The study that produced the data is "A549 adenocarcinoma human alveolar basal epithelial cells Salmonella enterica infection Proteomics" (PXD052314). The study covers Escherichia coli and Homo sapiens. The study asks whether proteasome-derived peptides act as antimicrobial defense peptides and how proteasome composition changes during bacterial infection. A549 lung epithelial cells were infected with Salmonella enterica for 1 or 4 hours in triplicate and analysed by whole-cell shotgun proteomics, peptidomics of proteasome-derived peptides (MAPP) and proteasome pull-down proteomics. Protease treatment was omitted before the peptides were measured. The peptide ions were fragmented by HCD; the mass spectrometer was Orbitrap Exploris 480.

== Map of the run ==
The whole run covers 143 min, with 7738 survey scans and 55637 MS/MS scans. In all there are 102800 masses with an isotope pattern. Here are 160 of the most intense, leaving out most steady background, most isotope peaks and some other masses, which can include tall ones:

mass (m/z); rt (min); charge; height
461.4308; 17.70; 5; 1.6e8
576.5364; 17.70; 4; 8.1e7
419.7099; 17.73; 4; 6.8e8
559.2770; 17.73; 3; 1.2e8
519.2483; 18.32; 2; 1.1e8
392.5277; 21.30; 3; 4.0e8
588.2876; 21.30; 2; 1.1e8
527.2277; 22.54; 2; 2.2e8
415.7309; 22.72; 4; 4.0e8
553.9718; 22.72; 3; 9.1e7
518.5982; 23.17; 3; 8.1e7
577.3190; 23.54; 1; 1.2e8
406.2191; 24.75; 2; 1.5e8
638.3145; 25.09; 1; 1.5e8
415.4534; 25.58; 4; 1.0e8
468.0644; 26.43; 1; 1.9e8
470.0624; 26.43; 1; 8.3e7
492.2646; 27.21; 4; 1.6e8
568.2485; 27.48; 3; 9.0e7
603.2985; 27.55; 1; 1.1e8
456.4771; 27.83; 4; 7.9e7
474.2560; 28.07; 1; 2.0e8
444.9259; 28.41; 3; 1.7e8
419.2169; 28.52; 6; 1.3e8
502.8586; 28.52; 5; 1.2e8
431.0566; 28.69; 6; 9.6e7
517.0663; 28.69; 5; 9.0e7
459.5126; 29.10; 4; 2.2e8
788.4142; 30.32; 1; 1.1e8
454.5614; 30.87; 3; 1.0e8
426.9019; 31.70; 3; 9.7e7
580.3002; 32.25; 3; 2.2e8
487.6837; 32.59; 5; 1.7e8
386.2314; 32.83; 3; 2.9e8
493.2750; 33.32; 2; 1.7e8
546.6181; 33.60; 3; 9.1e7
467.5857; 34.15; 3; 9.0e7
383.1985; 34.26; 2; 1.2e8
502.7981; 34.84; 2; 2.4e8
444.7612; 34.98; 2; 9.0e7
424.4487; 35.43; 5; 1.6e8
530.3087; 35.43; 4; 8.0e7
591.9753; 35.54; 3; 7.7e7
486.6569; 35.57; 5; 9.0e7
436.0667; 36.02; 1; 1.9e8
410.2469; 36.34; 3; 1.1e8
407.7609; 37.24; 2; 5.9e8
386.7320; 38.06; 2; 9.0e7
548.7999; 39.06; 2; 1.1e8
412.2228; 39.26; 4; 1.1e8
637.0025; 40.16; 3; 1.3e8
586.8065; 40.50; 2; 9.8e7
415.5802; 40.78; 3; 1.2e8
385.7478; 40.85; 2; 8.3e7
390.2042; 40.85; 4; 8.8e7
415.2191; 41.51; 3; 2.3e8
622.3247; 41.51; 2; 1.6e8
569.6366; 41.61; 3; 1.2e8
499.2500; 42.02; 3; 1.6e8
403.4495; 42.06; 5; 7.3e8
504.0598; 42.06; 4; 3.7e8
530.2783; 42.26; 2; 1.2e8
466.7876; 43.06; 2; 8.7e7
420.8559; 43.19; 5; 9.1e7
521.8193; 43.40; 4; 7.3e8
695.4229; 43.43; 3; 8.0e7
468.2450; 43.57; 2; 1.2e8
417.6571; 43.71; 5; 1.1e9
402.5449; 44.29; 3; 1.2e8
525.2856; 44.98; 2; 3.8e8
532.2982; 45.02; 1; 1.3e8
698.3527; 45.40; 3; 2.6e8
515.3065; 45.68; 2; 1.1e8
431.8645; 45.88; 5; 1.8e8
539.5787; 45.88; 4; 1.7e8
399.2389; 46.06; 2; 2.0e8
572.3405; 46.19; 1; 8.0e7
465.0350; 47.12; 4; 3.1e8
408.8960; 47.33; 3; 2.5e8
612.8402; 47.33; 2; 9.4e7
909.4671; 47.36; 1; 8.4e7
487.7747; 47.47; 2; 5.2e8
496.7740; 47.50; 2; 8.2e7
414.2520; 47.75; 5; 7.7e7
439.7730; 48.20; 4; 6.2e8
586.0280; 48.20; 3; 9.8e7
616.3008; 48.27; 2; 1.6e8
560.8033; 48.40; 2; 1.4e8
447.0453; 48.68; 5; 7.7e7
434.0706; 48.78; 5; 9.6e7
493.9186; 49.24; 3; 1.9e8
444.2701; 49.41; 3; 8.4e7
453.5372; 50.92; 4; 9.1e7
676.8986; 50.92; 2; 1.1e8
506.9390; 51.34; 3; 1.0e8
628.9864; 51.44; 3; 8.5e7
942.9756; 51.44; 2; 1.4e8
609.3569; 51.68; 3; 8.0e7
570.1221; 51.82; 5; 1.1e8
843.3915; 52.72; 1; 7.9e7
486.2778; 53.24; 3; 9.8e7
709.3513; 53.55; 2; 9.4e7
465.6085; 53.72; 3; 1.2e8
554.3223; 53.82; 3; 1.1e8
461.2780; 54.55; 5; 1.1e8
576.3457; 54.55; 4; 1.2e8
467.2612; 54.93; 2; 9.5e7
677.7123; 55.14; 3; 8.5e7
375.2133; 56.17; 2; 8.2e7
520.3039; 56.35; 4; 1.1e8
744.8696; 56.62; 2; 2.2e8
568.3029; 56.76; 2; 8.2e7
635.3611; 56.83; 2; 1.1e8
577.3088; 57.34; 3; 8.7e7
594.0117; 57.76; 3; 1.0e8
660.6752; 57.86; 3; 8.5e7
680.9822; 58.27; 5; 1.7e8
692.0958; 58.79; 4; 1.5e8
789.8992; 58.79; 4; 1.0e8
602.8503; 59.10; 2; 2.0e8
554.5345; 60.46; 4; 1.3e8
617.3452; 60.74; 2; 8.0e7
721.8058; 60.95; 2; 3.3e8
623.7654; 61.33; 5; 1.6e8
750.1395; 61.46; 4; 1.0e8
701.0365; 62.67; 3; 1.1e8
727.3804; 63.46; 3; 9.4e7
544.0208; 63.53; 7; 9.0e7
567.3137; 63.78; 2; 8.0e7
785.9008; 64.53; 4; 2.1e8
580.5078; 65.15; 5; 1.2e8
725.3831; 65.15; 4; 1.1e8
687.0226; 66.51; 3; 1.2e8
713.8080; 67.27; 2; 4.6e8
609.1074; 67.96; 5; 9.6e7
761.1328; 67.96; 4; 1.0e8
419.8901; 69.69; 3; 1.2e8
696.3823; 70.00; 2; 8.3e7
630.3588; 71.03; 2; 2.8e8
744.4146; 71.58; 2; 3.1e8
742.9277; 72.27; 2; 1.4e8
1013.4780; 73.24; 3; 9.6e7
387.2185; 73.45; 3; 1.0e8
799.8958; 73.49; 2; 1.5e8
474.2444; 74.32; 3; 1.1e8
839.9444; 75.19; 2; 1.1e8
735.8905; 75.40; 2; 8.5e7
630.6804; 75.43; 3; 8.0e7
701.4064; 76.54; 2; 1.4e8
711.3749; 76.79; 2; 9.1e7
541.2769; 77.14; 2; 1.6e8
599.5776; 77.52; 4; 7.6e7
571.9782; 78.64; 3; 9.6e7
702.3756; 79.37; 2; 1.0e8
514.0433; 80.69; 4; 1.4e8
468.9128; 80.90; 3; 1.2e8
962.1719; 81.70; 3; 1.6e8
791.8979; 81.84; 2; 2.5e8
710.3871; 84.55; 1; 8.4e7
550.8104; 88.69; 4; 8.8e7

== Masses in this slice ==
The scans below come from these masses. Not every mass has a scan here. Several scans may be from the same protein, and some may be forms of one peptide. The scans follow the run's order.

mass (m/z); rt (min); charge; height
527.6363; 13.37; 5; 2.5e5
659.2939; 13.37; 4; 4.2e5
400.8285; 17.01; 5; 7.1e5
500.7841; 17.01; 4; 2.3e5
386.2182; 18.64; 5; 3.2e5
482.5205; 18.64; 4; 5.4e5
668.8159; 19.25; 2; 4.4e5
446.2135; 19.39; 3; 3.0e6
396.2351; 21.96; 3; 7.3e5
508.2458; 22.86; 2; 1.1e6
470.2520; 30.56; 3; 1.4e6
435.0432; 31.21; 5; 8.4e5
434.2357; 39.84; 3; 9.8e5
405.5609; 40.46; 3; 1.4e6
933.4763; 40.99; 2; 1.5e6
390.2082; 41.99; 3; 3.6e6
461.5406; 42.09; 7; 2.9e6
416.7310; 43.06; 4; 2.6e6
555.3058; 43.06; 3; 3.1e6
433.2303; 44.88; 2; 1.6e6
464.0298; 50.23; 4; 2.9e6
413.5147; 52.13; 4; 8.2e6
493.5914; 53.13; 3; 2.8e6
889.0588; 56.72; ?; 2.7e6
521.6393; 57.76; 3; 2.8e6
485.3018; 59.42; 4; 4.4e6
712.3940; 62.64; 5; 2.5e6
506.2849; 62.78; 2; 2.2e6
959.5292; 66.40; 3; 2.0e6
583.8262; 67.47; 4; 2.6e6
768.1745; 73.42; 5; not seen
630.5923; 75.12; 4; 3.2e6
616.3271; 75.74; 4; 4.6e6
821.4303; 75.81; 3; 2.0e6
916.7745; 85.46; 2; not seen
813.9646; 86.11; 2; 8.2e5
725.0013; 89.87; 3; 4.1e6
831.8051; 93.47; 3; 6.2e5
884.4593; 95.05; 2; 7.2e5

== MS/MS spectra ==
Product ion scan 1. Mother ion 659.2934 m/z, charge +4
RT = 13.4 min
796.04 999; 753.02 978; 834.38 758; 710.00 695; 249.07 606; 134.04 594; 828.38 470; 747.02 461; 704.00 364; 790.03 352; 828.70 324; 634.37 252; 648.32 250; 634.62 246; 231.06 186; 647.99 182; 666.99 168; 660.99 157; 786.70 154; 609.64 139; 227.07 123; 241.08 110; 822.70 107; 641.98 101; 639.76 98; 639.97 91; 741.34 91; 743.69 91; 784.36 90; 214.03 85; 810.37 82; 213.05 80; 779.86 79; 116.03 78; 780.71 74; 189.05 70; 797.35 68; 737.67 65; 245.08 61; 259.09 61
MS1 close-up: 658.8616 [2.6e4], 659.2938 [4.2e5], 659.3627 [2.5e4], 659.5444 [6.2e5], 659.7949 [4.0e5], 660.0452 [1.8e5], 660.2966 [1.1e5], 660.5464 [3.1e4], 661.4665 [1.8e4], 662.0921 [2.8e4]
Explained peaks:
134.04: y(1)
249.07: y(2)
259.09: b(2)
828.38: b(8)
609.64: b(16) 3+
647.99: b(17) 3+
666.99: b(18) 3+
710.00: b(19) 3+
753.02: b(20) 3+
796.04: b(21) 3+
834.38: b(22) 3+
116.03: y(1)-H2O
231.06: y(2)-H2O
241.08: b(2)-H2O
810.37: b(8)-H2O
227.07: internal ED-H2O
245.08: internal ED
648.32: b(17) 3+ M+1
Likeliest peptide: EEGGLRGEKRKRDAEDDGEEEDD
P(correct): 0.90
Source protein: Acidic leucine-rich nuclear phosphoprotein 32 family member E (ANP32E, Q9BTT0)

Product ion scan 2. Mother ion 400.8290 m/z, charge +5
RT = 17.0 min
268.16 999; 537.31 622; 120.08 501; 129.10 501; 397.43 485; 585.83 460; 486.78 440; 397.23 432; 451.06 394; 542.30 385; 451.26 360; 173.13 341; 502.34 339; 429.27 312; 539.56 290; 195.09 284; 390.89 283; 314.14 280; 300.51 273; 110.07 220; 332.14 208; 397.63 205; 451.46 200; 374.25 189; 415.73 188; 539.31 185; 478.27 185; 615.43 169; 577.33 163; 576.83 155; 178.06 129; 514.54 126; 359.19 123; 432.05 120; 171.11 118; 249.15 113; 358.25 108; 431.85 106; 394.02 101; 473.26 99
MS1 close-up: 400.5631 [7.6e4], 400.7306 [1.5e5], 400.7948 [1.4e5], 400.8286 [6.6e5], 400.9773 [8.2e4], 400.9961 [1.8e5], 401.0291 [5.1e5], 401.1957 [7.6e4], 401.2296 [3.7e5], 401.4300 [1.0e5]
Explained peaks:
374.25: y(3)
502.34: y(4)
615.43: y(5)
429.27: y(7) 2+
486.78: y(8) 2+
537.31: y(9) 2+
585.83: y(10) 2+
390.89: y(10) 3+
195.09: b(2)
332.14: b(3)
359.19: b(7) 2+
415.73: b(8) 2+
129.10: y(1)-H2O
478.27: y(8)-NH3 2+
576.83: y(10)-H2O 2+
577.33: y(10)-NH3 2+
314.14: b(3)-H2O
397.23: precursor-H2O 5+
397.43: precursor-NH3 5+
171.11: internal LG
110.07: immonium H
397.63: precursor-NH3 5+ M+1
Likeliest peptide: GHHLGKSIPTDNQIKARK
P(correct): 0.99
Source protein: NAD(P)H dehydrogenase [quinone] 1 (NQO1, P15559)

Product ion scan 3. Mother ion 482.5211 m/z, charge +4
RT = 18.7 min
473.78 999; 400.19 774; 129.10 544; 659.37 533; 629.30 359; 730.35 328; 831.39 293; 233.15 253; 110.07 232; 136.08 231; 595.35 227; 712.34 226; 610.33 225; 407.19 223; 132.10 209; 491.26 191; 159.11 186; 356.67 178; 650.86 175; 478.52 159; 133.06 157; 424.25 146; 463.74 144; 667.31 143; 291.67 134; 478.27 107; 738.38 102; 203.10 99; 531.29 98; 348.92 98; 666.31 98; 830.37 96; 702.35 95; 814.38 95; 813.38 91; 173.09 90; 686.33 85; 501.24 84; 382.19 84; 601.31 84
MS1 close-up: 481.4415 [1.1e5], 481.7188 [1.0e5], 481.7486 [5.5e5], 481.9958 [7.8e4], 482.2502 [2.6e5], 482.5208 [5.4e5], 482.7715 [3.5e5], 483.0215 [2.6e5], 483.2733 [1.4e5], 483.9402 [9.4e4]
Explained peaks:
473.78: y(7) 2+
531.29: y(8) 2+
595.35: y(9) 2+
659.37: y(10) 2+
400.19: b(3)
610.33: b(5)
738.38: b(6)
491.26: b(8) 2+
650.86: y(10)-NH3 2+
382.19: b(3)-H2O
478.27: precursor-NH3 4+
136.08: immonium Y
478.52: precursor-NH3 4+ M+1
Likeliest peptide: ERNPLQKDPQYRRKV
P(correct): 0.90
Source protein: Protein phosphatase 1 regulatory subunit 7 (PPP1R7, Q15435)

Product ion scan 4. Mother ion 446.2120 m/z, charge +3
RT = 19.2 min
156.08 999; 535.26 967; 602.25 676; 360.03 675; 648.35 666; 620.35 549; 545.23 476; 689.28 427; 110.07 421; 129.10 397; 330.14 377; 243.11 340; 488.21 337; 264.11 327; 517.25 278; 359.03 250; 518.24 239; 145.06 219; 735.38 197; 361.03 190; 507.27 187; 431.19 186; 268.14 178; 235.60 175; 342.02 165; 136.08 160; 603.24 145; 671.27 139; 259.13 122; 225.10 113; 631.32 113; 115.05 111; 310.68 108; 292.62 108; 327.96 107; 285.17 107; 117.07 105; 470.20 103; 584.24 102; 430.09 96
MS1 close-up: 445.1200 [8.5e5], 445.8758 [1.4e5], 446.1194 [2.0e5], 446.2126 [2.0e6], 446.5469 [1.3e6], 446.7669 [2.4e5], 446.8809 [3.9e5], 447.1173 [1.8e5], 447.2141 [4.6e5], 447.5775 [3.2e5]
Explained peaks:
156.08: y(1)
243.11: y(2)
330.14: y(3)
431.19: y(4)
488.21: y(5)
545.23: y(6)
602.25: y(7)
689.28: y(8)
285.17: b(2)
535.26: b(4)
268.14: b(4) 2+
648.35: b(5)
735.38: b(6)
225.10: y(2)-H2O
470.20: y(5)-H2O
235.60: y(5)-H2O 2+
264.11: y(6)-H2O 2+
584.24: y(7)-H2O
292.62: y(7)-H2O 2+
671.27: y(8)-H2O
517.25: b(4)-H2O
518.24: b(4)-NH3
259.13: b(4)-H2O 2+
631.32: b(5)-NH3
507.27: a(4)
620.35: a(5)
115.05: internal GG
117.07: internal SG-CO
145.06: internal SG
110.07: immonium H
136.08: immonium Y
Likeliest peptide: QRYSLSGGGTSSH
P(correct): 0.99
Source protein: Serine/threonine-protein kinase 24 (STK24, Q9Y6E0)

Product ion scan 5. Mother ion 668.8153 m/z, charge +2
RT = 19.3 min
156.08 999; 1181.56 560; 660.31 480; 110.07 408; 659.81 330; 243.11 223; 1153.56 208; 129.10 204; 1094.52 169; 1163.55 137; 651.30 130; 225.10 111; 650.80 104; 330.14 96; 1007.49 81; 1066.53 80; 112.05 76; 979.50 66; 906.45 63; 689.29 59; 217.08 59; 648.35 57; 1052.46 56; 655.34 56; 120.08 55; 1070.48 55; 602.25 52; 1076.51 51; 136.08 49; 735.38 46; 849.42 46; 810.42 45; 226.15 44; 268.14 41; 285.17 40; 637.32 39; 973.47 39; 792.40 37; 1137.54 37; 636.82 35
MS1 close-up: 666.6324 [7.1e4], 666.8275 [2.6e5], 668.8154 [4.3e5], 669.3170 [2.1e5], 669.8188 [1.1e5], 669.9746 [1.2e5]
The same neutral mass as scan 4, at another charge and at about the same time. Shared peaks include scan 4's b(2), b(5), b(6), y(1), y(2), y(3), y(7) and y(8).
Explained peaks:
156.08: y(1)
243.11: y(2)
330.14: y(3)
602.25: y(7)
689.29: y(8)
1052.46: y(11)
285.17: b(2)
648.35: b(5)
735.38: b(6)
792.40: b(7)
849.42: b(8)
906.45: b(9)
1007.49: b(10)
1094.52: b(11)
1181.56: b(12)
225.10: y(2)-H2O
268.14: b(2)-NH3
1076.51: b(11)-H2O
1163.55: b(12)-H2O
979.50: a(10)
1066.53: a(11)
1153.56: a(12)
659.81: precursor-H2O 2+
660.31: precursor-NH3 2+
110.07: immonium H
136.08: immonium Y
Likeliest peptide: QRYSLSGGGTSSH
P(correct): 0.98
Source protein: Serine/threonine-protein kinase 24 (STK24, Q9Y6E0)

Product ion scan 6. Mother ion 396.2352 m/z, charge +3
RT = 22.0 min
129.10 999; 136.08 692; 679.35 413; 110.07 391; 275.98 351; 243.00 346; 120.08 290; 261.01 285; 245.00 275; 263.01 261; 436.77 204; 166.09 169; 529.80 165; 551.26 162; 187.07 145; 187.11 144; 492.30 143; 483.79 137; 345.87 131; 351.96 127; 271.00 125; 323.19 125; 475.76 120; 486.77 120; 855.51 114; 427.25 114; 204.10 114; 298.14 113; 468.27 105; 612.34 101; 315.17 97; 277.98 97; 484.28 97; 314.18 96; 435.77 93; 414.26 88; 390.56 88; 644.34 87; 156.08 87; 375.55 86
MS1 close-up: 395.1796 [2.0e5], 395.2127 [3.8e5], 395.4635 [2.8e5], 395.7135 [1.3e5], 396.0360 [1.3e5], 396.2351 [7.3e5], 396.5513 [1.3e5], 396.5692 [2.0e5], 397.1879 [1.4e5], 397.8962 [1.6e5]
Explained peaks:
204.10: y(2)
436.77: y(8) 2+
529.80: y(10) 2+
315.17: b(3)
435.77: b(8) 2+
492.30: b(9) 2+
187.07: y(2)-NH3
855.51: y(8)-NH3
298.14: b(3)-NH3
427.25: b(8)-NH3 2+
483.79: b(9)-NH3 2+
390.56: precursor-NH3 3+
Likeliest peptide: KADSRLKALNA
P(correct): 0.90
Source protein: Sorting nexin-4 (SNX4, O95219)

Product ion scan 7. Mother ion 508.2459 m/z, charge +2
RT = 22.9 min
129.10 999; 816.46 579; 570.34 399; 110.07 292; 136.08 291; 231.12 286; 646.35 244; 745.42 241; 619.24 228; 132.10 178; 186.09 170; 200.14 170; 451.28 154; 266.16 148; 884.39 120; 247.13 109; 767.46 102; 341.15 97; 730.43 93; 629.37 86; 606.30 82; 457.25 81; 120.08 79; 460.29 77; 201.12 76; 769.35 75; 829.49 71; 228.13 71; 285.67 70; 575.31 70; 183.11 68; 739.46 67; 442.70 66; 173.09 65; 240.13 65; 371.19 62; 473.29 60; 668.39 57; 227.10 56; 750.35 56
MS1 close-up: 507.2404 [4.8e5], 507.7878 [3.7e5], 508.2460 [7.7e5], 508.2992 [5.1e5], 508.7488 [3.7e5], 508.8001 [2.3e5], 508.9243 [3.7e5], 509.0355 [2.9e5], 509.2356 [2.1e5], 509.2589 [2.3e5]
Explained peaks:
132.10: y(1)
247.13: y(2)
266.16: b(2)
606.30: b(5)
884.39: b(7)
442.70: b(7) 2+
341.15: internal PEN
619.24: internal PENYD
110.07: immonium H
136.08: immonium Y
Likeliest peptide: KHPENYDL
P(correct): 0.98
Source protein: General transcription factor II-I (GTF2I, P78347)

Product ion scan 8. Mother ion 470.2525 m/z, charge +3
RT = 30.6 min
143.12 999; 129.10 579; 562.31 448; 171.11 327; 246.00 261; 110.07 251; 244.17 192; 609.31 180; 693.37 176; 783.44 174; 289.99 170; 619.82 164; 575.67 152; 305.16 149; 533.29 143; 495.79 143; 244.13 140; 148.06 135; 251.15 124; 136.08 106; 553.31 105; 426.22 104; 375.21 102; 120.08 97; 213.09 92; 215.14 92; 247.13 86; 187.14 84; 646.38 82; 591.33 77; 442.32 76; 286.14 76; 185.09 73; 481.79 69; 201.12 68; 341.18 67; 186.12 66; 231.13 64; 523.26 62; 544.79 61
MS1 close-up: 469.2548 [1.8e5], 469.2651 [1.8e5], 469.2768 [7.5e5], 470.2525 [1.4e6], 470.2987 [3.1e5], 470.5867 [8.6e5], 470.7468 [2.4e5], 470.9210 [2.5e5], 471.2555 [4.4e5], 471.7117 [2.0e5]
Explained peaks:
247.13: y(2)
533.29: y(5)
646.38: y(6)
783.44: y(7)
562.31: y(10) 2+
375.21: y(10) 3+
619.82: y(11) 2+
171.11: b(2)
286.14: b(3)
553.31: y(10)-H2O 2+
143.12: a(2)
185.09: internal DP-CO
186.12: internal GK
187.14: internal TL-CO
213.09: internal DP
215.14: internal TL
244.13: internal DK
251.15: internal HL
341.18: internal PDK
591.33: internal PDKHL
110.07: immonium H
Likeliest peptide: GLDPDKHLGKTLD
P(correct): 0.99
Source protein: Diphthine--ammonia ligase (DPH6, Q7L8W6)

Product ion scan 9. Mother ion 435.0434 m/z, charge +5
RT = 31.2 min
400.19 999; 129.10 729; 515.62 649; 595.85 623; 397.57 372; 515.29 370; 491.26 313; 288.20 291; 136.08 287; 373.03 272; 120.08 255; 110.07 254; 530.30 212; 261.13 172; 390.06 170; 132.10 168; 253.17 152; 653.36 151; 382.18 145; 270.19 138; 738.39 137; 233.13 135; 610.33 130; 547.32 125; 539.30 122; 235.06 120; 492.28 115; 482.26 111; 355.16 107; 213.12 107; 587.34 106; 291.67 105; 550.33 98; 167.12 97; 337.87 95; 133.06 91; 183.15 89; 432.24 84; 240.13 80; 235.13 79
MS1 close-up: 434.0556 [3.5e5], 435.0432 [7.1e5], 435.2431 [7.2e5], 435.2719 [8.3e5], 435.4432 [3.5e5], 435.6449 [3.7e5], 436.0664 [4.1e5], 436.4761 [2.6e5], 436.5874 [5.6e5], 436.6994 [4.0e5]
Against scan 3, this peptide measures about 244.13 Da heavier. The peaks in common include that scan's b(3), b(5), b(6) and b(8) 2+. Moved by the same mass, divided by the ion's charge: that scan's y(7) 2+ to 595.85 (y(9) 2+ here), y(8) 2+ to 653.36 (y(10) 2+ here).
Explained peaks:
132.10: y(1)
547.32: y(8) 2+
595.85: y(9) 2+
397.57: y(9) 3+
653.36: y(10) 2+
400.19: b(3)
610.33: b(5)
738.39: b(6)
491.26: b(8) 2+
587.34: y(9)-NH3 2+
482.26: b(8)-H2O 2+
136.08: immonium Y
Likeliest peptide: ERNPLQKDPQYRRKVML
P(correct): 0.90
Source protein: Protein phosphatase 1 regulatory subunit 7 (PPP1R7, Q15435)

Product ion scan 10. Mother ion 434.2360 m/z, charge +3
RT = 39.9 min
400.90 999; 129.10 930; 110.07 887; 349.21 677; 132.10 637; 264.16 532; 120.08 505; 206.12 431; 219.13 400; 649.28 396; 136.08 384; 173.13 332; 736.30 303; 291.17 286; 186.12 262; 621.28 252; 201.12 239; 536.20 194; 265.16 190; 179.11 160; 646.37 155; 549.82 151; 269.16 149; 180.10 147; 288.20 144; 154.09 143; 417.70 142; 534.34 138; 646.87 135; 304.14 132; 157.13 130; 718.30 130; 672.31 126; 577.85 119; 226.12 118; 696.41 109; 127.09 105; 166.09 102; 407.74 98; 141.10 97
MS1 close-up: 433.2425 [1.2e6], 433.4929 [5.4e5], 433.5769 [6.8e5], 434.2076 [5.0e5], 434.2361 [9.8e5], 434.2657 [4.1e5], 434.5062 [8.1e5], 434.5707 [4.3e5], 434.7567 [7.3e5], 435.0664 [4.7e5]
Explained peaks: nothing assigned
Likeliest peptide: no confident match

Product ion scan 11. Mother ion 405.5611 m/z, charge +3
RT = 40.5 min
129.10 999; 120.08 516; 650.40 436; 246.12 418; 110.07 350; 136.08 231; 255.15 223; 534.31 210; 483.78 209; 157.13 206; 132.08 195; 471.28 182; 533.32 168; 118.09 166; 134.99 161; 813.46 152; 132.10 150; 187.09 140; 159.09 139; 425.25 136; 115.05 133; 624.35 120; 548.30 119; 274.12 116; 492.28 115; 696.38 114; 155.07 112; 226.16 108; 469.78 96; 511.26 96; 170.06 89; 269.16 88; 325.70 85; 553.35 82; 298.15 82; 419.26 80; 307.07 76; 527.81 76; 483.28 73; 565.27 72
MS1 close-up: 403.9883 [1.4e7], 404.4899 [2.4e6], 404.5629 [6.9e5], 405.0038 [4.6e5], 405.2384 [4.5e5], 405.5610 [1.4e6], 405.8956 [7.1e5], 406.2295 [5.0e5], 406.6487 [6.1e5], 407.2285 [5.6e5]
Explained peaks:
118.09: y(1)
255.15: y(2)
425.25: y(4)
553.35: y(5)
650.40: y(6)
325.70: y(6) 2+
813.46: y(7)
471.28: y(8) 2+
274.12: b(2)
565.27: b(4)
246.12: a(2)
533.32: internal PKGIH
110.07: immonium H
136.08: immonium Y
159.09: immonium W
Likeliest peptide: SWKYPKGIHV
P(correct): 0.99
Source protein: Poly(A)-specific ribonuclease PARN (PARN, O95453)

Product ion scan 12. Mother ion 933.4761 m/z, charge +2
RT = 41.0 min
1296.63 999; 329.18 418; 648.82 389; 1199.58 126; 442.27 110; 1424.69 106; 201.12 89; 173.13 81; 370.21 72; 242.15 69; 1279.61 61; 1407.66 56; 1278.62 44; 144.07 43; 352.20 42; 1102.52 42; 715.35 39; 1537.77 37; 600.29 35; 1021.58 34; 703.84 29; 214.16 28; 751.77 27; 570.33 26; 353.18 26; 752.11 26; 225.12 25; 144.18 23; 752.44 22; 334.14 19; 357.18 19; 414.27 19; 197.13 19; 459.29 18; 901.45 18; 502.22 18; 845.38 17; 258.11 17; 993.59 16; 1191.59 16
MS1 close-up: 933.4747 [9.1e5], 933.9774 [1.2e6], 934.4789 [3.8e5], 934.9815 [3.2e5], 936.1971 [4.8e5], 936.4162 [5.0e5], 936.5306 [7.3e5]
Explained peaks:
502.22: y(5)
715.35: y(7)
901.45: y(9)
1102.52: y(12)
1199.58: y(13)
600.29: y(13) 2+
1296.63: y(14)
648.82: y(14) 2+
1424.69: y(15)
1537.77: y(16)
201.12: b(2)
329.18: b(3)
442.27: b(4)
570.33: b(5)
1278.62: y(14)-H2O
1279.61: y(14)-NH3
1407.66: y(15)-NH3
703.84: y(15)-H2O 2+
173.13: a(2)
414.27: a(4)
214.16: internal IQ-CO
242.15: internal IQ
370.21: internal QIQ
Likeliest peptide: SIQIQPPGGSSVGRPNGQS
P(correct): 0.99
Source protein: Desumoylating isopeptidase 1 (DESI1, Q6ICB0)

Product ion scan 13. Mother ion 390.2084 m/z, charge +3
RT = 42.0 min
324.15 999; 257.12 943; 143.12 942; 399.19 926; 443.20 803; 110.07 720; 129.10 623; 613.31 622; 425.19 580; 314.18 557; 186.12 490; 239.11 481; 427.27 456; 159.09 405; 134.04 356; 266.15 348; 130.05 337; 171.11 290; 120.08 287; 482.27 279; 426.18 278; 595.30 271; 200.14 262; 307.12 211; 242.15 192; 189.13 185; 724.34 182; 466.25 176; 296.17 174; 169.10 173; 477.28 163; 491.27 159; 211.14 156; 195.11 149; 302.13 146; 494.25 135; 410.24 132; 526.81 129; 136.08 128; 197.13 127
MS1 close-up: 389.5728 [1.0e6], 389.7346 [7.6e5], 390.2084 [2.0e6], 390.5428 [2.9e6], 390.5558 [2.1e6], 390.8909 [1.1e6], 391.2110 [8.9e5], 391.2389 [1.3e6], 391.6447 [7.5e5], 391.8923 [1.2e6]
Explained peaks:
257.12: y(2)
443.20: y(3)
613.31: y(5)
186.12: b(2)
314.18: b(3)
427.27: b(4)
239.11: y(2)-H2O
425.19: y(3)-H2O
595.30: y(5)-H2O
724.34: y(6)-H2O
169.10: b(2)-NH3
296.17: b(3)-H2O
410.24: b(4)-NH3
143.12: internal GI-CO
171.11: internal GI
242.15: internal QL
324.15: internal WH
494.25: internal GIWH
110.07: immonium H
159.09: immonium W
Likeliest peptide: GKQLEGIWHT
P(correct): 0.99
Source protein: Desumoylating isopeptidase 1 (DESI1, Q6ICB0)

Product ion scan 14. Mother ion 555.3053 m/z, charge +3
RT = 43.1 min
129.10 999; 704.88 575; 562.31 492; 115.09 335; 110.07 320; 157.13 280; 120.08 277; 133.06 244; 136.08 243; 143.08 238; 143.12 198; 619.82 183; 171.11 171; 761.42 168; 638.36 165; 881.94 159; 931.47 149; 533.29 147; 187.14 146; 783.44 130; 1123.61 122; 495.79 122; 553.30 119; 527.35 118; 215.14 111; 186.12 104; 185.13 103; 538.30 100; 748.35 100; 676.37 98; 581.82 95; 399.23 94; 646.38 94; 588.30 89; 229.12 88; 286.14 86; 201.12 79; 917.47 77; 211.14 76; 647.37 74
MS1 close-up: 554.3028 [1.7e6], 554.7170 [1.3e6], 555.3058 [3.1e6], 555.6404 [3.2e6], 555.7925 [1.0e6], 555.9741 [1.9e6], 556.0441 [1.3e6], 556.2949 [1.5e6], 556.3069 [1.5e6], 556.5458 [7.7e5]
Compared with scan 8, the neutral mass is about 255.16 Da heavier. Shared peaks include scan 8's y(5), y(6), y(7), y(10) 2+ and y(11) 2+.
Explained peaks:
533.29: y(5)
646.38: y(6)
783.44: y(7)
1123.61: y(10)
562.31: y(10) 2+
619.82: y(11) 2+
676.37: y(12) 2+
704.88: y(13) 2+
761.42: y(14) 2+
143.08: b(2)
638.36: b(7)
229.12: y(2)-H2O
553.30: y(10)-H2O 2+
115.09: a(2)
143.12: internal LG-CO
157.13: internal AL-CO
171.11: internal LG
185.13: internal AL
186.12: internal GK
187.14: internal TL-CO
215.14: internal TL
286.14: internal GLD
399.23: internal LGLD
110.07: immonium H
Likeliest peptide: AALGLDPDKHLGKTLD
P(correct): 0.99
Source protein: Diphthine--ammonia ligase (DPH6, Q7L8W6)

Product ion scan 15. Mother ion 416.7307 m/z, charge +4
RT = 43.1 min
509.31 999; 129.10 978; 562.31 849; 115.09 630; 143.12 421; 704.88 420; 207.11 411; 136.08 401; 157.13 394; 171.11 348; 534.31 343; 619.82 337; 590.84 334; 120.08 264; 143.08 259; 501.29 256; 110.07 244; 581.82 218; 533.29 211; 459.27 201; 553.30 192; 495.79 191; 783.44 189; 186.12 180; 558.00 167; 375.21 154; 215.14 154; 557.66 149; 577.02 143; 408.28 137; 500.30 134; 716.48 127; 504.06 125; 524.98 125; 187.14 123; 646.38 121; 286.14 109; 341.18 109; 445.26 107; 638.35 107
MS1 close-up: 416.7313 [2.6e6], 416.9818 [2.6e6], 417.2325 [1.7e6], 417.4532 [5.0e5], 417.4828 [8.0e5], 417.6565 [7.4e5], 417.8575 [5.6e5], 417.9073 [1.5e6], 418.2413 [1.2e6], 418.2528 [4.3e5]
Same neutral mass as scan 14, in a different charge state and at about the same time. The peaks in common include that scan's b(2), b(7), y(5), y(6), y(7), y(10) 2+, y(11) 2+ and y(13) 2+.
Explained peaks:
533.29: y(5)
646.38: y(6)
783.44: y(7)
562.31: y(10) 2+
375.21: y(10) 3+
619.82: y(11) 2+
704.88: y(13) 2+
143.08: b(2)
638.35: b(7)
553.30: y(10)-H2O 2+
115.09: a(2)
286.14: internal GLD
341.18: internal PDK
110.07: immonium H
Likeliest peptide: AALGLDPDKHLGKTLD
P(correct): 0.99
Source protein: Diphthine--ammonia ligase (DPH6, Q7L8W6)

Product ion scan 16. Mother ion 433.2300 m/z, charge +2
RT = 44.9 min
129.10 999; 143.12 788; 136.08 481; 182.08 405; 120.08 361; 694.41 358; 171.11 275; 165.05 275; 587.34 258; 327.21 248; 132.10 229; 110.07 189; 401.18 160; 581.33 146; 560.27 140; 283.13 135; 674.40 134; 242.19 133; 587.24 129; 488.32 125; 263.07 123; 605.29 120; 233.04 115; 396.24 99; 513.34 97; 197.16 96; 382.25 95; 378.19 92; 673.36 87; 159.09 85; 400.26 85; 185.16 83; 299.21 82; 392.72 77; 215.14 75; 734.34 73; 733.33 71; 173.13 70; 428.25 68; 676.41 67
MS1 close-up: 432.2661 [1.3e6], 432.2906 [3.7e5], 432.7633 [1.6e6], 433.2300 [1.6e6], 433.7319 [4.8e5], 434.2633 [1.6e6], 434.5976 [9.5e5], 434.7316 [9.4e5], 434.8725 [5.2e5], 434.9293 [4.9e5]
Explained peaks: nothing assigned
Likeliest peptide: unidentified

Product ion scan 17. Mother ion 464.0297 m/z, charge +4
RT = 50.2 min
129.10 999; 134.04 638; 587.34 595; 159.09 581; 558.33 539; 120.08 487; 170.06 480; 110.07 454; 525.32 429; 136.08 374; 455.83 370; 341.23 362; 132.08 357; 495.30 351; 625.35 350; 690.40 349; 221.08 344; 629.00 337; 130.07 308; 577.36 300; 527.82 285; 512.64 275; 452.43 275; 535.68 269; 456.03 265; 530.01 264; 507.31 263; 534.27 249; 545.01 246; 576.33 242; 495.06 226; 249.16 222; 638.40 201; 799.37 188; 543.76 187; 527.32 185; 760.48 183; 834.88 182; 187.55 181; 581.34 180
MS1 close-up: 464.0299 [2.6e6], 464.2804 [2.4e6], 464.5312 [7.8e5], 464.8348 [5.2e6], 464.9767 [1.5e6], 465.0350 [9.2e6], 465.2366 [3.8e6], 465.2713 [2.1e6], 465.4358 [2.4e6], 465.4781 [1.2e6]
Explained peaks:
134.04: y(1)
221.08: y(2)
341.23: b(3)
525.32: b(5)
638.40: b(6)
760.48: b(13) 2+
507.31: b(13) 3+
545.01: b(14) 3+
Likeliest peptide: ARLPSLNKLRKLELSD
P(correct): 0.90
Source protein: Acidic leucine-rich nuclear phosphoprotein 32 family member E (ANP32E, Q9BTT0)

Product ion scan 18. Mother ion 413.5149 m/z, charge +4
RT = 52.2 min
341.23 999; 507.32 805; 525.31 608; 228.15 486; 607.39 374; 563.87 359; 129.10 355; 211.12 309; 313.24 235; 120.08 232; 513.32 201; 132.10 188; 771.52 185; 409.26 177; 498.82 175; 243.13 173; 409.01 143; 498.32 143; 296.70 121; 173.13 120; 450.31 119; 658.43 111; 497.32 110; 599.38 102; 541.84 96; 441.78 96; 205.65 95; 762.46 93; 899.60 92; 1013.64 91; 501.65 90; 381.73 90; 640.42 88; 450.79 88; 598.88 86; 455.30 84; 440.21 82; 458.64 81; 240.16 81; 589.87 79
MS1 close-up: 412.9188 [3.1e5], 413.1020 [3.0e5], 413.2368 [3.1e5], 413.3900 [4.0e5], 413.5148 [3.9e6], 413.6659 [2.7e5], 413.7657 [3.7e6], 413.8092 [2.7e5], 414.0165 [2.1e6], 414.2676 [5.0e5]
Explained peaks:
132.10: y(1)
658.43: y(5)
899.60: y(7)
450.31: y(7) 2+
1013.64: y(8)
507.32: y(8) 2+
563.87: y(9) 2+
607.39: y(10) 2+
228.15: b(2)
341.23: b(3)
525.31: b(5)
243.13: y(2)-H2O
640.42: y(5)-H2O
498.32: y(8)-H2O 2+
498.82: y(8)-NH3 2+
598.88: y(10)-NH3 2+
211.12: b(2)-NH3
313.24: a(3)
497.32: a(5)
409.01: precursor-H2O 4+
409.26: precursor-NH3 4+
599.38: y(10)-NH3 2+ M+1
Likeliest peptide: ARLPSLNKLRKLEL
P(correct): 0.99
Source protein: Acidic leucine-rich nuclear phosphoprotein 32 family member E (ANP32E, Q9BTT0)

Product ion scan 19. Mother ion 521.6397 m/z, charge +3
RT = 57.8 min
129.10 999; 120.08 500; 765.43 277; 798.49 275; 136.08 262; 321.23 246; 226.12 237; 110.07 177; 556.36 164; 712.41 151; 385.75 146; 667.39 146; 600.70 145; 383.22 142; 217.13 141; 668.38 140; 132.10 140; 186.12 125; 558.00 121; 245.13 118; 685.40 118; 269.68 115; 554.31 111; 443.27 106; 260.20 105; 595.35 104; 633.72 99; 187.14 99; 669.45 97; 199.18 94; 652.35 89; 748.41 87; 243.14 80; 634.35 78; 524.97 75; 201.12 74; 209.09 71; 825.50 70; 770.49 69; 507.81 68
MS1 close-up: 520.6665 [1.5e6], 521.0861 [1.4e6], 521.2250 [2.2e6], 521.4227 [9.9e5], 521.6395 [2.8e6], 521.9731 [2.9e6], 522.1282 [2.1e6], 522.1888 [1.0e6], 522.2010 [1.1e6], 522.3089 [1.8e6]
Explained peaks:
132.10: y(1)
260.20: y(2)
668.38: y(5)
765.43: y(6)
383.22: y(6) 2+
443.27: b(4)
556.36: b(5)
798.49: b(7)
595.35: b(10) 2+
748.41: y(6)-NH3
269.68: b(5)-H2O 2+
770.49: a(7)
120.08: immonium F
Likeliest peptide: ARSKLIEPFFNKL
P(correct): 0.99
Source protein: Poly(A)-specific ribonuclease PARN (PARN, O95453)

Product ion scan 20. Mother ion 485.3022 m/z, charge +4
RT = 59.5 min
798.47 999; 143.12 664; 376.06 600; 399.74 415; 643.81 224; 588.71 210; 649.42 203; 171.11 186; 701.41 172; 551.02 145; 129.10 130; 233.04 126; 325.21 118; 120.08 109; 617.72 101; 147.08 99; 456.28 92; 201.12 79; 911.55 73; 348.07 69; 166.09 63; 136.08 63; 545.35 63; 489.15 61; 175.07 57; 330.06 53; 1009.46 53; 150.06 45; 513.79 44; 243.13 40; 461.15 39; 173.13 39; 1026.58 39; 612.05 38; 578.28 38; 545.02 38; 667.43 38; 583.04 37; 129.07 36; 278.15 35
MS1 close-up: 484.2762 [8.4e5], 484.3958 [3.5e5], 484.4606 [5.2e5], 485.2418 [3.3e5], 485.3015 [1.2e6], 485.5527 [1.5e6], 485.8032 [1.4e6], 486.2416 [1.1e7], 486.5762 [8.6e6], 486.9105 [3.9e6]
Explained peaks:
551.02: y(14) 3+
588.71: y(15) 3+
617.72: y(16) 3+
175.07: b(2)
243.13: y(2)-H2O
147.08: a(2)
Likeliest peptide: SSLARLPSLNKLRKLEL
P(correct): 0.30
Lower-ranked matches: LSSLARLPSLNKLRKLE, probability 0.25
More than one peptide fits the precursor and some of the fragments.
Source protein: Acidic leucine-rich nuclear phosphoprotein 32 family member E (ANP32E, Q9BTT0), if the peptide is right

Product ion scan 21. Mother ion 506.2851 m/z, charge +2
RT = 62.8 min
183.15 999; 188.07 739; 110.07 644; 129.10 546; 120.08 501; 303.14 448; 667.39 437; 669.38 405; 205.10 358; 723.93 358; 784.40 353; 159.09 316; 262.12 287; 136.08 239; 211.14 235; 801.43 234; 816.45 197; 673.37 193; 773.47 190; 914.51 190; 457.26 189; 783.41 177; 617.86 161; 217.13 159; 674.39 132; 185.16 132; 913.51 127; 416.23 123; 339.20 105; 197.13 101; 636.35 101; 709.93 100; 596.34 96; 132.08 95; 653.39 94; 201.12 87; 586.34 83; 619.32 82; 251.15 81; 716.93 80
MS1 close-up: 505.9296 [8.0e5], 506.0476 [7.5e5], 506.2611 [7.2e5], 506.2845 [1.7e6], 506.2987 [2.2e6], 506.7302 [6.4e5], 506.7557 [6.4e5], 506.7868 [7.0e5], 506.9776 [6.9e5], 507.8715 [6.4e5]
Explained peaks:
303.14: y(2)
416.23: y(3)
586.34: y(5)
673.37: y(6)
801.43: y(7)
914.51: y(8)
211.14: b(2)
339.20: b(3)
596.34: b(6)
783.41: y(7)-H2O
784.40: y(7)-NH3
183.15: a(2)
251.15: internal LH
110.07: immonium H
120.08: immonium F
Likeliest peptide: PIQSGILHF
P(correct): 0.99
Source protein: NAD(P)H dehydrogenase [quinone] 1 (NQO1, P15559)

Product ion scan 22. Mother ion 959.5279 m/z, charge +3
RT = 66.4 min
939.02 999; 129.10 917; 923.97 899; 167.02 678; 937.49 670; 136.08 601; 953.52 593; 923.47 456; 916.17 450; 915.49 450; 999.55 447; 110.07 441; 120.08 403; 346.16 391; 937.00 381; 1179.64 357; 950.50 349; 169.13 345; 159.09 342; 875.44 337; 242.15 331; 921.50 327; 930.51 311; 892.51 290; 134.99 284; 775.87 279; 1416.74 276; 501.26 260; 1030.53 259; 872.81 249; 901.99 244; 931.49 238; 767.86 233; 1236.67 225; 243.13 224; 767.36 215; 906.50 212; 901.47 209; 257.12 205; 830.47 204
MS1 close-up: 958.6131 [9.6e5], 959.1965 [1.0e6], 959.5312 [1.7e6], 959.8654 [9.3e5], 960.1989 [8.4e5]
Explained peaks: nothing assigned
Likeliest peptide: unidentified

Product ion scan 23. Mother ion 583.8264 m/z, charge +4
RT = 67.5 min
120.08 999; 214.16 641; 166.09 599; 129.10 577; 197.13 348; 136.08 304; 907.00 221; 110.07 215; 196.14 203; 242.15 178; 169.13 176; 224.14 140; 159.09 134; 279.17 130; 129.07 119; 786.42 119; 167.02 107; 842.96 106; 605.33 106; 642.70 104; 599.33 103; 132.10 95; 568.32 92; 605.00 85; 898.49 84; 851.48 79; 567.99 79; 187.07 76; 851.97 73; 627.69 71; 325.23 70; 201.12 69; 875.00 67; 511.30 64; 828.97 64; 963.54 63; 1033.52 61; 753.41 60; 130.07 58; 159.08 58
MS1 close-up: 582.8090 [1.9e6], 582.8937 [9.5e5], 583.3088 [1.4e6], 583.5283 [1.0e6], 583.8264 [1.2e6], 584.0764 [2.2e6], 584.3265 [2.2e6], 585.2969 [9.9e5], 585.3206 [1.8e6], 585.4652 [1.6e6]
Explained peaks:
132.10: y(1)
599.33: y(10) 2+
511.30: b(9) 2+
568.32: b(10) 2+
842.96: b(14) 2+
907.00: b(15) 2+
605.00: b(15) 3+
963.54: b(16) 2+
642.70: b(16) 3+
201.12: y(2)-H2O
898.49: b(15)-NH3 2+
120.08: immonium F
136.08: immonium Y
605.33: b(15) 3+ M+1
Likeliest peptide: GKGIFYNIKNFVRFQLSTSI
P(correct): 0.75
Source protein: Calcium-transporting ATPase type 2C member 2 (ATP2C2, O75185), if the peptide is right

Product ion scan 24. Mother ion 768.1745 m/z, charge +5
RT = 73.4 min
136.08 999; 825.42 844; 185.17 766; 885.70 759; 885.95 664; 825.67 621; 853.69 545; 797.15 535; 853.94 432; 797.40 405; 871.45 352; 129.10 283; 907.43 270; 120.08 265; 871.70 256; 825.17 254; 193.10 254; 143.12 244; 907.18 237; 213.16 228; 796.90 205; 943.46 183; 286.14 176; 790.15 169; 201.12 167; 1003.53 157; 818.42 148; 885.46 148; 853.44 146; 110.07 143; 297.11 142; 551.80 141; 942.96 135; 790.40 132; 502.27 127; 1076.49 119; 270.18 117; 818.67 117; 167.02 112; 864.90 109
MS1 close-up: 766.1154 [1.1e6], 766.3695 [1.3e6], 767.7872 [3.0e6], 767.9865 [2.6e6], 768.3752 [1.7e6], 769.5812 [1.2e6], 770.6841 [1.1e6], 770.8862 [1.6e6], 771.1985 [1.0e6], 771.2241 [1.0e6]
Explained peaks: nothing assigned
Likeliest peptide: no reliable match

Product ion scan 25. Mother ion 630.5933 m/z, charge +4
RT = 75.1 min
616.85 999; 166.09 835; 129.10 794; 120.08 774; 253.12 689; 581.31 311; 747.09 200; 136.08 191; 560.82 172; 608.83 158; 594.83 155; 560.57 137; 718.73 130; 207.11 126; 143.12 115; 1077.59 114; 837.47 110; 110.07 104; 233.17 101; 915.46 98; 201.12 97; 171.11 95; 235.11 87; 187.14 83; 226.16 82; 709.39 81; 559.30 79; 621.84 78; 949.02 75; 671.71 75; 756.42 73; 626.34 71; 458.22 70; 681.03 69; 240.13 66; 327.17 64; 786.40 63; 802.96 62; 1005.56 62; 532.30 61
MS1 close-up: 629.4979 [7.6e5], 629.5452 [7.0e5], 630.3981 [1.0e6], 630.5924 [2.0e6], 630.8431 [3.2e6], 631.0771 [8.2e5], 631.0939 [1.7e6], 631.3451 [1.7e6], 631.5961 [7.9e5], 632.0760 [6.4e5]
Explained peaks:
166.09: y(1)
253.12: y(2)
802.96: y(14) 2+
786.40: b(7)
458.22: b(8) 2+
1077.59: b(19) 2+
718.73: b(19) 3+
756.42: b(20) 3+
235.11: y(2)-H2O
240.13: b(2)-H2O
327.17: b(3)-H2O
626.34: precursor-NH3 4+
143.12: internal IG-CO
171.11: internal IG
201.12: internal LS
226.16: internal PK
120.08: immonium F
Likeliest peptide: [Acetyl]-SKSESPKEPEQLRKLFIGGLSF
P(correct): 0.60
Source protein: Heterogeneous nuclear ribonucleoprotein A1 (HNRNPA1, P09651) (or a close relative), if the peptide is right

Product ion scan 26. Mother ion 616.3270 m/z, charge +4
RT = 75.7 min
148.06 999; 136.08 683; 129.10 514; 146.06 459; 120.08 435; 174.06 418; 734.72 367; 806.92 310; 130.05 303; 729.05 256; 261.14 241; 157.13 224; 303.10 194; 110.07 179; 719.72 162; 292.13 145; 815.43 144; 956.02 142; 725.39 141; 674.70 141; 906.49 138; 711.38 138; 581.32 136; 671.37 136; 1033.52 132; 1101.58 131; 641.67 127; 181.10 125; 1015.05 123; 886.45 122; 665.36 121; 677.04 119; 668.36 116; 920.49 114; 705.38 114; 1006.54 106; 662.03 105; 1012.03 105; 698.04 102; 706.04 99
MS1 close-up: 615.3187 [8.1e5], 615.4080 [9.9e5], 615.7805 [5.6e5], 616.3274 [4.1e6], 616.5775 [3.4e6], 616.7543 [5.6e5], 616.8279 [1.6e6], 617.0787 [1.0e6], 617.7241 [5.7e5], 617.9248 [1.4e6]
Explained peaks:
148.06: y(1)
261.14: y(2)
174.06: b(1)
303.10: b(2)
886.45: b(7)
1033.52: b(8)
581.32: b(9) 2+
806.92: b(13) 2+
920.49: b(15) 2+
668.36: b(16) 3+
1101.58: b(18) 2+
734.72: b(18) 3+
130.05: y(1)-H2O
1015.05: y(17)-H2O 2+
146.06: a(1)
292.13: internal YQ
110.07: immonium H
120.08: immonium F
136.08: immonium Y
Likeliest peptide: [Acetyl]-MEIIRSNFKSNLHKVYQAIE
P(correct): 0.99
Source protein: Poly(A)-specific ribonuclease PARN (PARN, O95453)

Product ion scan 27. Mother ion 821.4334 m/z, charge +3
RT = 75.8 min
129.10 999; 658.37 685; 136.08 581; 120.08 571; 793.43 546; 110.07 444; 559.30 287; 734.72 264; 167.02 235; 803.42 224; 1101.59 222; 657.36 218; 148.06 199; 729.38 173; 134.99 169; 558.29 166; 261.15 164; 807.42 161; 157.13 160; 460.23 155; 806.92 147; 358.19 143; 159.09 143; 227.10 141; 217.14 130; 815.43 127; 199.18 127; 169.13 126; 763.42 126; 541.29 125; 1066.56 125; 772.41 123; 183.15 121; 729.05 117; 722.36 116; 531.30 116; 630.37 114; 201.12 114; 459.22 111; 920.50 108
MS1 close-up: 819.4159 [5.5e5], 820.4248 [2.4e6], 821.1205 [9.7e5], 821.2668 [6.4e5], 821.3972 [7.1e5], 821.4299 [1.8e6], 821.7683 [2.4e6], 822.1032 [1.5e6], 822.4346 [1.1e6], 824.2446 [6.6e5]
The same neutral mass as scan 26, in a different charge state and at about the same time. Recurring here: scan 26's b(13) 2+, b(15) 2+, b(18) 2+, y(1) and y(2).
Explained peaks:
148.06: y(1)
261.15: y(2)
722.36: y(6)
772.41: b(6)
806.92: b(13) 2+
920.50: b(15) 2+
1101.59: b(18) 2+
729.38: b(12)-H2O 2+
815.43: precursor-H2O 3+
358.19: internal RSN
110.07: immonium H
120.08: immonium F
136.08: immonium Y
807.42: b(13) 2+ M+1
Likeliest peptide: [Acetyl]-MEIIRSNFKSNLHKVYQAIE
P(correct): 0.90
Source protein: Poly(A)-specific ribonuclease PARN (PARN, O95453)

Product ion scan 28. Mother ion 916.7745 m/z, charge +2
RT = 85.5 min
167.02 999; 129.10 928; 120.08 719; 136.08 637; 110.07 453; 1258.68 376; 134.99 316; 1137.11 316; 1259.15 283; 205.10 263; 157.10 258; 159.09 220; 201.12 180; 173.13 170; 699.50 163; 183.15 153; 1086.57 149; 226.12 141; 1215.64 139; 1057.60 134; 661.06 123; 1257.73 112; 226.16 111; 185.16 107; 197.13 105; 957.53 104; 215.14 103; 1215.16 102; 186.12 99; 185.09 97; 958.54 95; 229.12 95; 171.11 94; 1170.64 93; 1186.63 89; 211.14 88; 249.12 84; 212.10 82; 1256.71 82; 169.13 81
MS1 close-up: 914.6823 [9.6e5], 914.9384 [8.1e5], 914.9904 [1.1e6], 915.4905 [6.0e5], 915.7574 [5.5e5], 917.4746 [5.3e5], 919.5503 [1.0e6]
Explained peaks: nothing assigned
Likeliest peptide: not identified

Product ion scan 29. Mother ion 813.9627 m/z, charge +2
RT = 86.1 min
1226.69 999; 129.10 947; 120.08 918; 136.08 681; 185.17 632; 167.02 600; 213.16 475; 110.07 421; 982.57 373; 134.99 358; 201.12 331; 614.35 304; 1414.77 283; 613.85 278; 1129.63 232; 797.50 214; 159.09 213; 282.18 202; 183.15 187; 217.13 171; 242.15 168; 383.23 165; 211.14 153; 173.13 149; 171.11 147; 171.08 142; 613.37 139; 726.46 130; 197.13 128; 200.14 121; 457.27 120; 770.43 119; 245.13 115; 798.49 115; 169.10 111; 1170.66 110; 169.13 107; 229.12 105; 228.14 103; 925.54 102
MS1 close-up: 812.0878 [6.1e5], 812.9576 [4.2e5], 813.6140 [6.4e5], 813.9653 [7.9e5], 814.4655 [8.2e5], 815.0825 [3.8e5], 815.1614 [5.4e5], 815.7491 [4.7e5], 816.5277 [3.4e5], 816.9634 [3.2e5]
Explained peaks:
457.27: y(4)
613.37: y(5)
726.46: y(6)
797.50: y(7)
925.54: y(8)
982.57: y(9)
1129.63: y(10)
1226.69: y(11)
613.85: y(11) 2+
1414.77: y(13)
213.16: b(2)
1170.66: b(11)
229.12: y(2)-H2O
282.18: b(3)-H2O
383.23: b(4)-H2O
185.17: a(2)
173.13: internal LS-CO
183.15: internal PL-CO
201.12: internal LS
211.14: internal PL
217.13: internal PF-CO
245.13: internal PF
120.08: immonium F
614.35: y(11) 2+ M+1
Likeliest peptide: VLSTPFGQALRPLLD
P(correct): 0.99
Source protein: Desumoylating isopeptidase 1 (DESI1, Q6ICB0)

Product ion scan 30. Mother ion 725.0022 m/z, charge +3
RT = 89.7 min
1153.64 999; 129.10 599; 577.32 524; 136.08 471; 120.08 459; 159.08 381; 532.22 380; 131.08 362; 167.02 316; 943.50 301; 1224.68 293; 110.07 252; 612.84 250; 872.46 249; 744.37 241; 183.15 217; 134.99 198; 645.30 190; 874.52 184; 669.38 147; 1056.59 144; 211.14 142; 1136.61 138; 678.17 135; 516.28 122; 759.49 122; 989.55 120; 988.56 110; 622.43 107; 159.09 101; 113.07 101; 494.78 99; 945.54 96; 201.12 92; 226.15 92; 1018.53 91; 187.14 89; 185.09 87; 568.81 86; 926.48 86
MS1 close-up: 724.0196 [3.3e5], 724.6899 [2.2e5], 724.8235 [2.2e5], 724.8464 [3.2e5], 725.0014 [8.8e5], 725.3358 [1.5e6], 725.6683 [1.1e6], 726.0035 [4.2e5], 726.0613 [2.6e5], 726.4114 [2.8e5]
Explained peaks: nothing assigned
Likeliest peptide: not identified

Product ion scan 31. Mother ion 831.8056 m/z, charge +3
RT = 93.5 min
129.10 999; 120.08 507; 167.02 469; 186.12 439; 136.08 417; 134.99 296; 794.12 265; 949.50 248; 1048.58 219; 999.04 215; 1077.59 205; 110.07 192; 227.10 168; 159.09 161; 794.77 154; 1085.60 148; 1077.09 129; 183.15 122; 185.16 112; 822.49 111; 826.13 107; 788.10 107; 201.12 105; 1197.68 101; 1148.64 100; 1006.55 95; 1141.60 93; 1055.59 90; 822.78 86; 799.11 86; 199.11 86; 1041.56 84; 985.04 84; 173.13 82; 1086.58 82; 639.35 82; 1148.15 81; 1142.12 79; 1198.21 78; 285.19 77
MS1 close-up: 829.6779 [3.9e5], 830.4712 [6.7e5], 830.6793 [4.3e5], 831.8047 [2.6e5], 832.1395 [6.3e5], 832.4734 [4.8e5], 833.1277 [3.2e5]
Explained peaks: nothing assigned
Likeliest peptide: unidentified

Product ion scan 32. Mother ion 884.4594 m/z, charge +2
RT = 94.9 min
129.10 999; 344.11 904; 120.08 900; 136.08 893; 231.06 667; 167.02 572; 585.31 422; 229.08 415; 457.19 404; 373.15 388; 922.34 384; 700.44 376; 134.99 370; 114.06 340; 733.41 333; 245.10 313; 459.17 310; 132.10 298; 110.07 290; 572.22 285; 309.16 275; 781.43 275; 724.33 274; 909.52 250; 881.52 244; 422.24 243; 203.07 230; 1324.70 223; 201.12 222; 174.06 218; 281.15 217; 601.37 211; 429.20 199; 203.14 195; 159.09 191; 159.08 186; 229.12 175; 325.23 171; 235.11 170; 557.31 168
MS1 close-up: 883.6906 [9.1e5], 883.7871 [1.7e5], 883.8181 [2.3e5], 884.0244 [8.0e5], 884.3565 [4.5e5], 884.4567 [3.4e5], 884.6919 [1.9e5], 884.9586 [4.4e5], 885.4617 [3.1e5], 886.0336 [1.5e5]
Explained peaks:
281.15: y(2)
881.52: y(7)
733.41: y(12) 2+
174.06: b(1)
724.33: b(6)
1324.70: b(11)
136.08: immonium Y
Likeliest peptide: [Acetyl]-MEPPNLYPVKLYVY
P(correct): 0.60
Source protein: Desumoylating isopeptidase 1 (DESI1, Q6ICB0), if the peptide is right

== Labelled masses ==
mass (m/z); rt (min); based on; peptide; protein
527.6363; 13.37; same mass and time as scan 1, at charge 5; EEGGLRGEKRKRDAEDDGEEEDD; ANP32E
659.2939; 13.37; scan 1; EEGGLRGEKRKRDAEDDGEEEDD; ANP32E
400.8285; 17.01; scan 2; GHHLGKSIPTDNQIKARK; NQO1
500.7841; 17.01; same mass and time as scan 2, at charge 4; GHHLGKSIPTDNQIKARK; NQO1
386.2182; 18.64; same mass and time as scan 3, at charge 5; ERNPLQKDPQYRRKV; PPP1R7
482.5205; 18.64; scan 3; ERNPLQKDPQYRRKV; PPP1R7
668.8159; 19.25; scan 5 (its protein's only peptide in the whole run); QRYSLSGGGTSSH; STK24 (rests on one peptide)
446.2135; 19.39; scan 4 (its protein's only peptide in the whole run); QRYSLSGGGTSSH; STK24 (rests on one peptide)
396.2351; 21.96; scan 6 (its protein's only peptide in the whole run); KADSRLKALNA; SNX4 (rests on one peptide)
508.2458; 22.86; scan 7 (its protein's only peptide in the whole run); KHPENYDL; GTF2I (rests on one peptide)
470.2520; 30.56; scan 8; GLDPDKHLGKTLD; DPH6
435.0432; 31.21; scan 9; ERNPLQKDPQYRRKVML; PPP1R7
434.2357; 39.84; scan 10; unknown; -
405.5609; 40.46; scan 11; SWKYPKGIHV; PARN
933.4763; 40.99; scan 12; SIQIQPPGGSSVGRPNGQS; DESI1
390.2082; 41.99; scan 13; GKQLEGIWHT; DESI1
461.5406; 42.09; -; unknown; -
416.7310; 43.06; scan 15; AALGLDPDKHLGKTLD; DPH6
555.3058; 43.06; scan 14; AALGLDPDKHLGKTLD; DPH6
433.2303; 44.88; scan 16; unknown; -
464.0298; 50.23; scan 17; ARLPSLNKLRKLELSD; ANP32E
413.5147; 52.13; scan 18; ARLPSLNKLRKLEL; ANP32E
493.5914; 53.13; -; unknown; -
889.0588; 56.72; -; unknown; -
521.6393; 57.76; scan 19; ARSKLIEPFFNKL; PARN
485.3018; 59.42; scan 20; SSLARLPSLNKLRKLEL (only a guess); ANP32E, if the peptide is right
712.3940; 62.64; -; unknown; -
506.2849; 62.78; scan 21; PIQSGILHF; NQO1
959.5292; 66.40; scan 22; unknown; -
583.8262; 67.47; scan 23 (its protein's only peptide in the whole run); GKGIFYNIKNFVRFQLSTSI (uncertain); ATP2C2, if the peptide is right (rests on one peptide)
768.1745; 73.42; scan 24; unknown; -
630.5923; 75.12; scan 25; [Acetyl]-SKSESPKEPEQLRKLFIGGLSF (uncertain); HNRNPA1 (or a close relative), if the peptide is right
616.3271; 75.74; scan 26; [Acetyl]-MEIIRSNFKSNLHKVYQAIE; PARN
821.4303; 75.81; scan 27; [Acetyl]-MEIIRSNFKSNLHKVYQAIE; PARN
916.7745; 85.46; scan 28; unknown; -
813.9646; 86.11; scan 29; VLSTPFGQALRPLLD; DESI1
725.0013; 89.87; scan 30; unknown; -
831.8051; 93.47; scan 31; unknown; -
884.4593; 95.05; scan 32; [Acetyl]-MEPPNLYPVKLYVY (uncertain); DESI1, if the peptide is right

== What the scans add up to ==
- Scans 1, 17 and 18: 3 peptides of Acidic leucine-rich nuclear phosphoprotein 32 family member E (ANP32E, Q9BTT0). These scans cover residues 58-73 and 246-268 of its 268 residues. Scan 20 may belong here too.
- Scans 2 and 21: 2 peptides of NAD(P)H dehydrogenase [quinone] 1 (NQO1, P15559). These scans cover residues 171-179 and 257-274 of its 274 residues.
- Scans 3 and 9: 2 peptides of Protein phosphatase 1 regulatory subunit 7 (PPP1R7, Q15435). These scans cover residues 329-345 of its 360 residues.
- Scans 8, 14 and 15: 2 peptides of Diphthine--ammonia ligase (DPH6, Q7L8W6). These scans cover residues 166-181 of its 267 residues.
- Scans 11, 19, 26 and 27: 3 peptides of Poly(A)-specific ribonuclease PARN (PARN, O95453). These scans cover residues 1-20, 218-227 and 410-422 of its 639 residues.
- Scans 12, 13 and 29: 3 peptides of Desumoylating isopeptidase 1 (DESI1, Q6ICB0). These scans cover residues 30-39 and 135-168 of its 168 residues. Scan 32 may belong here too.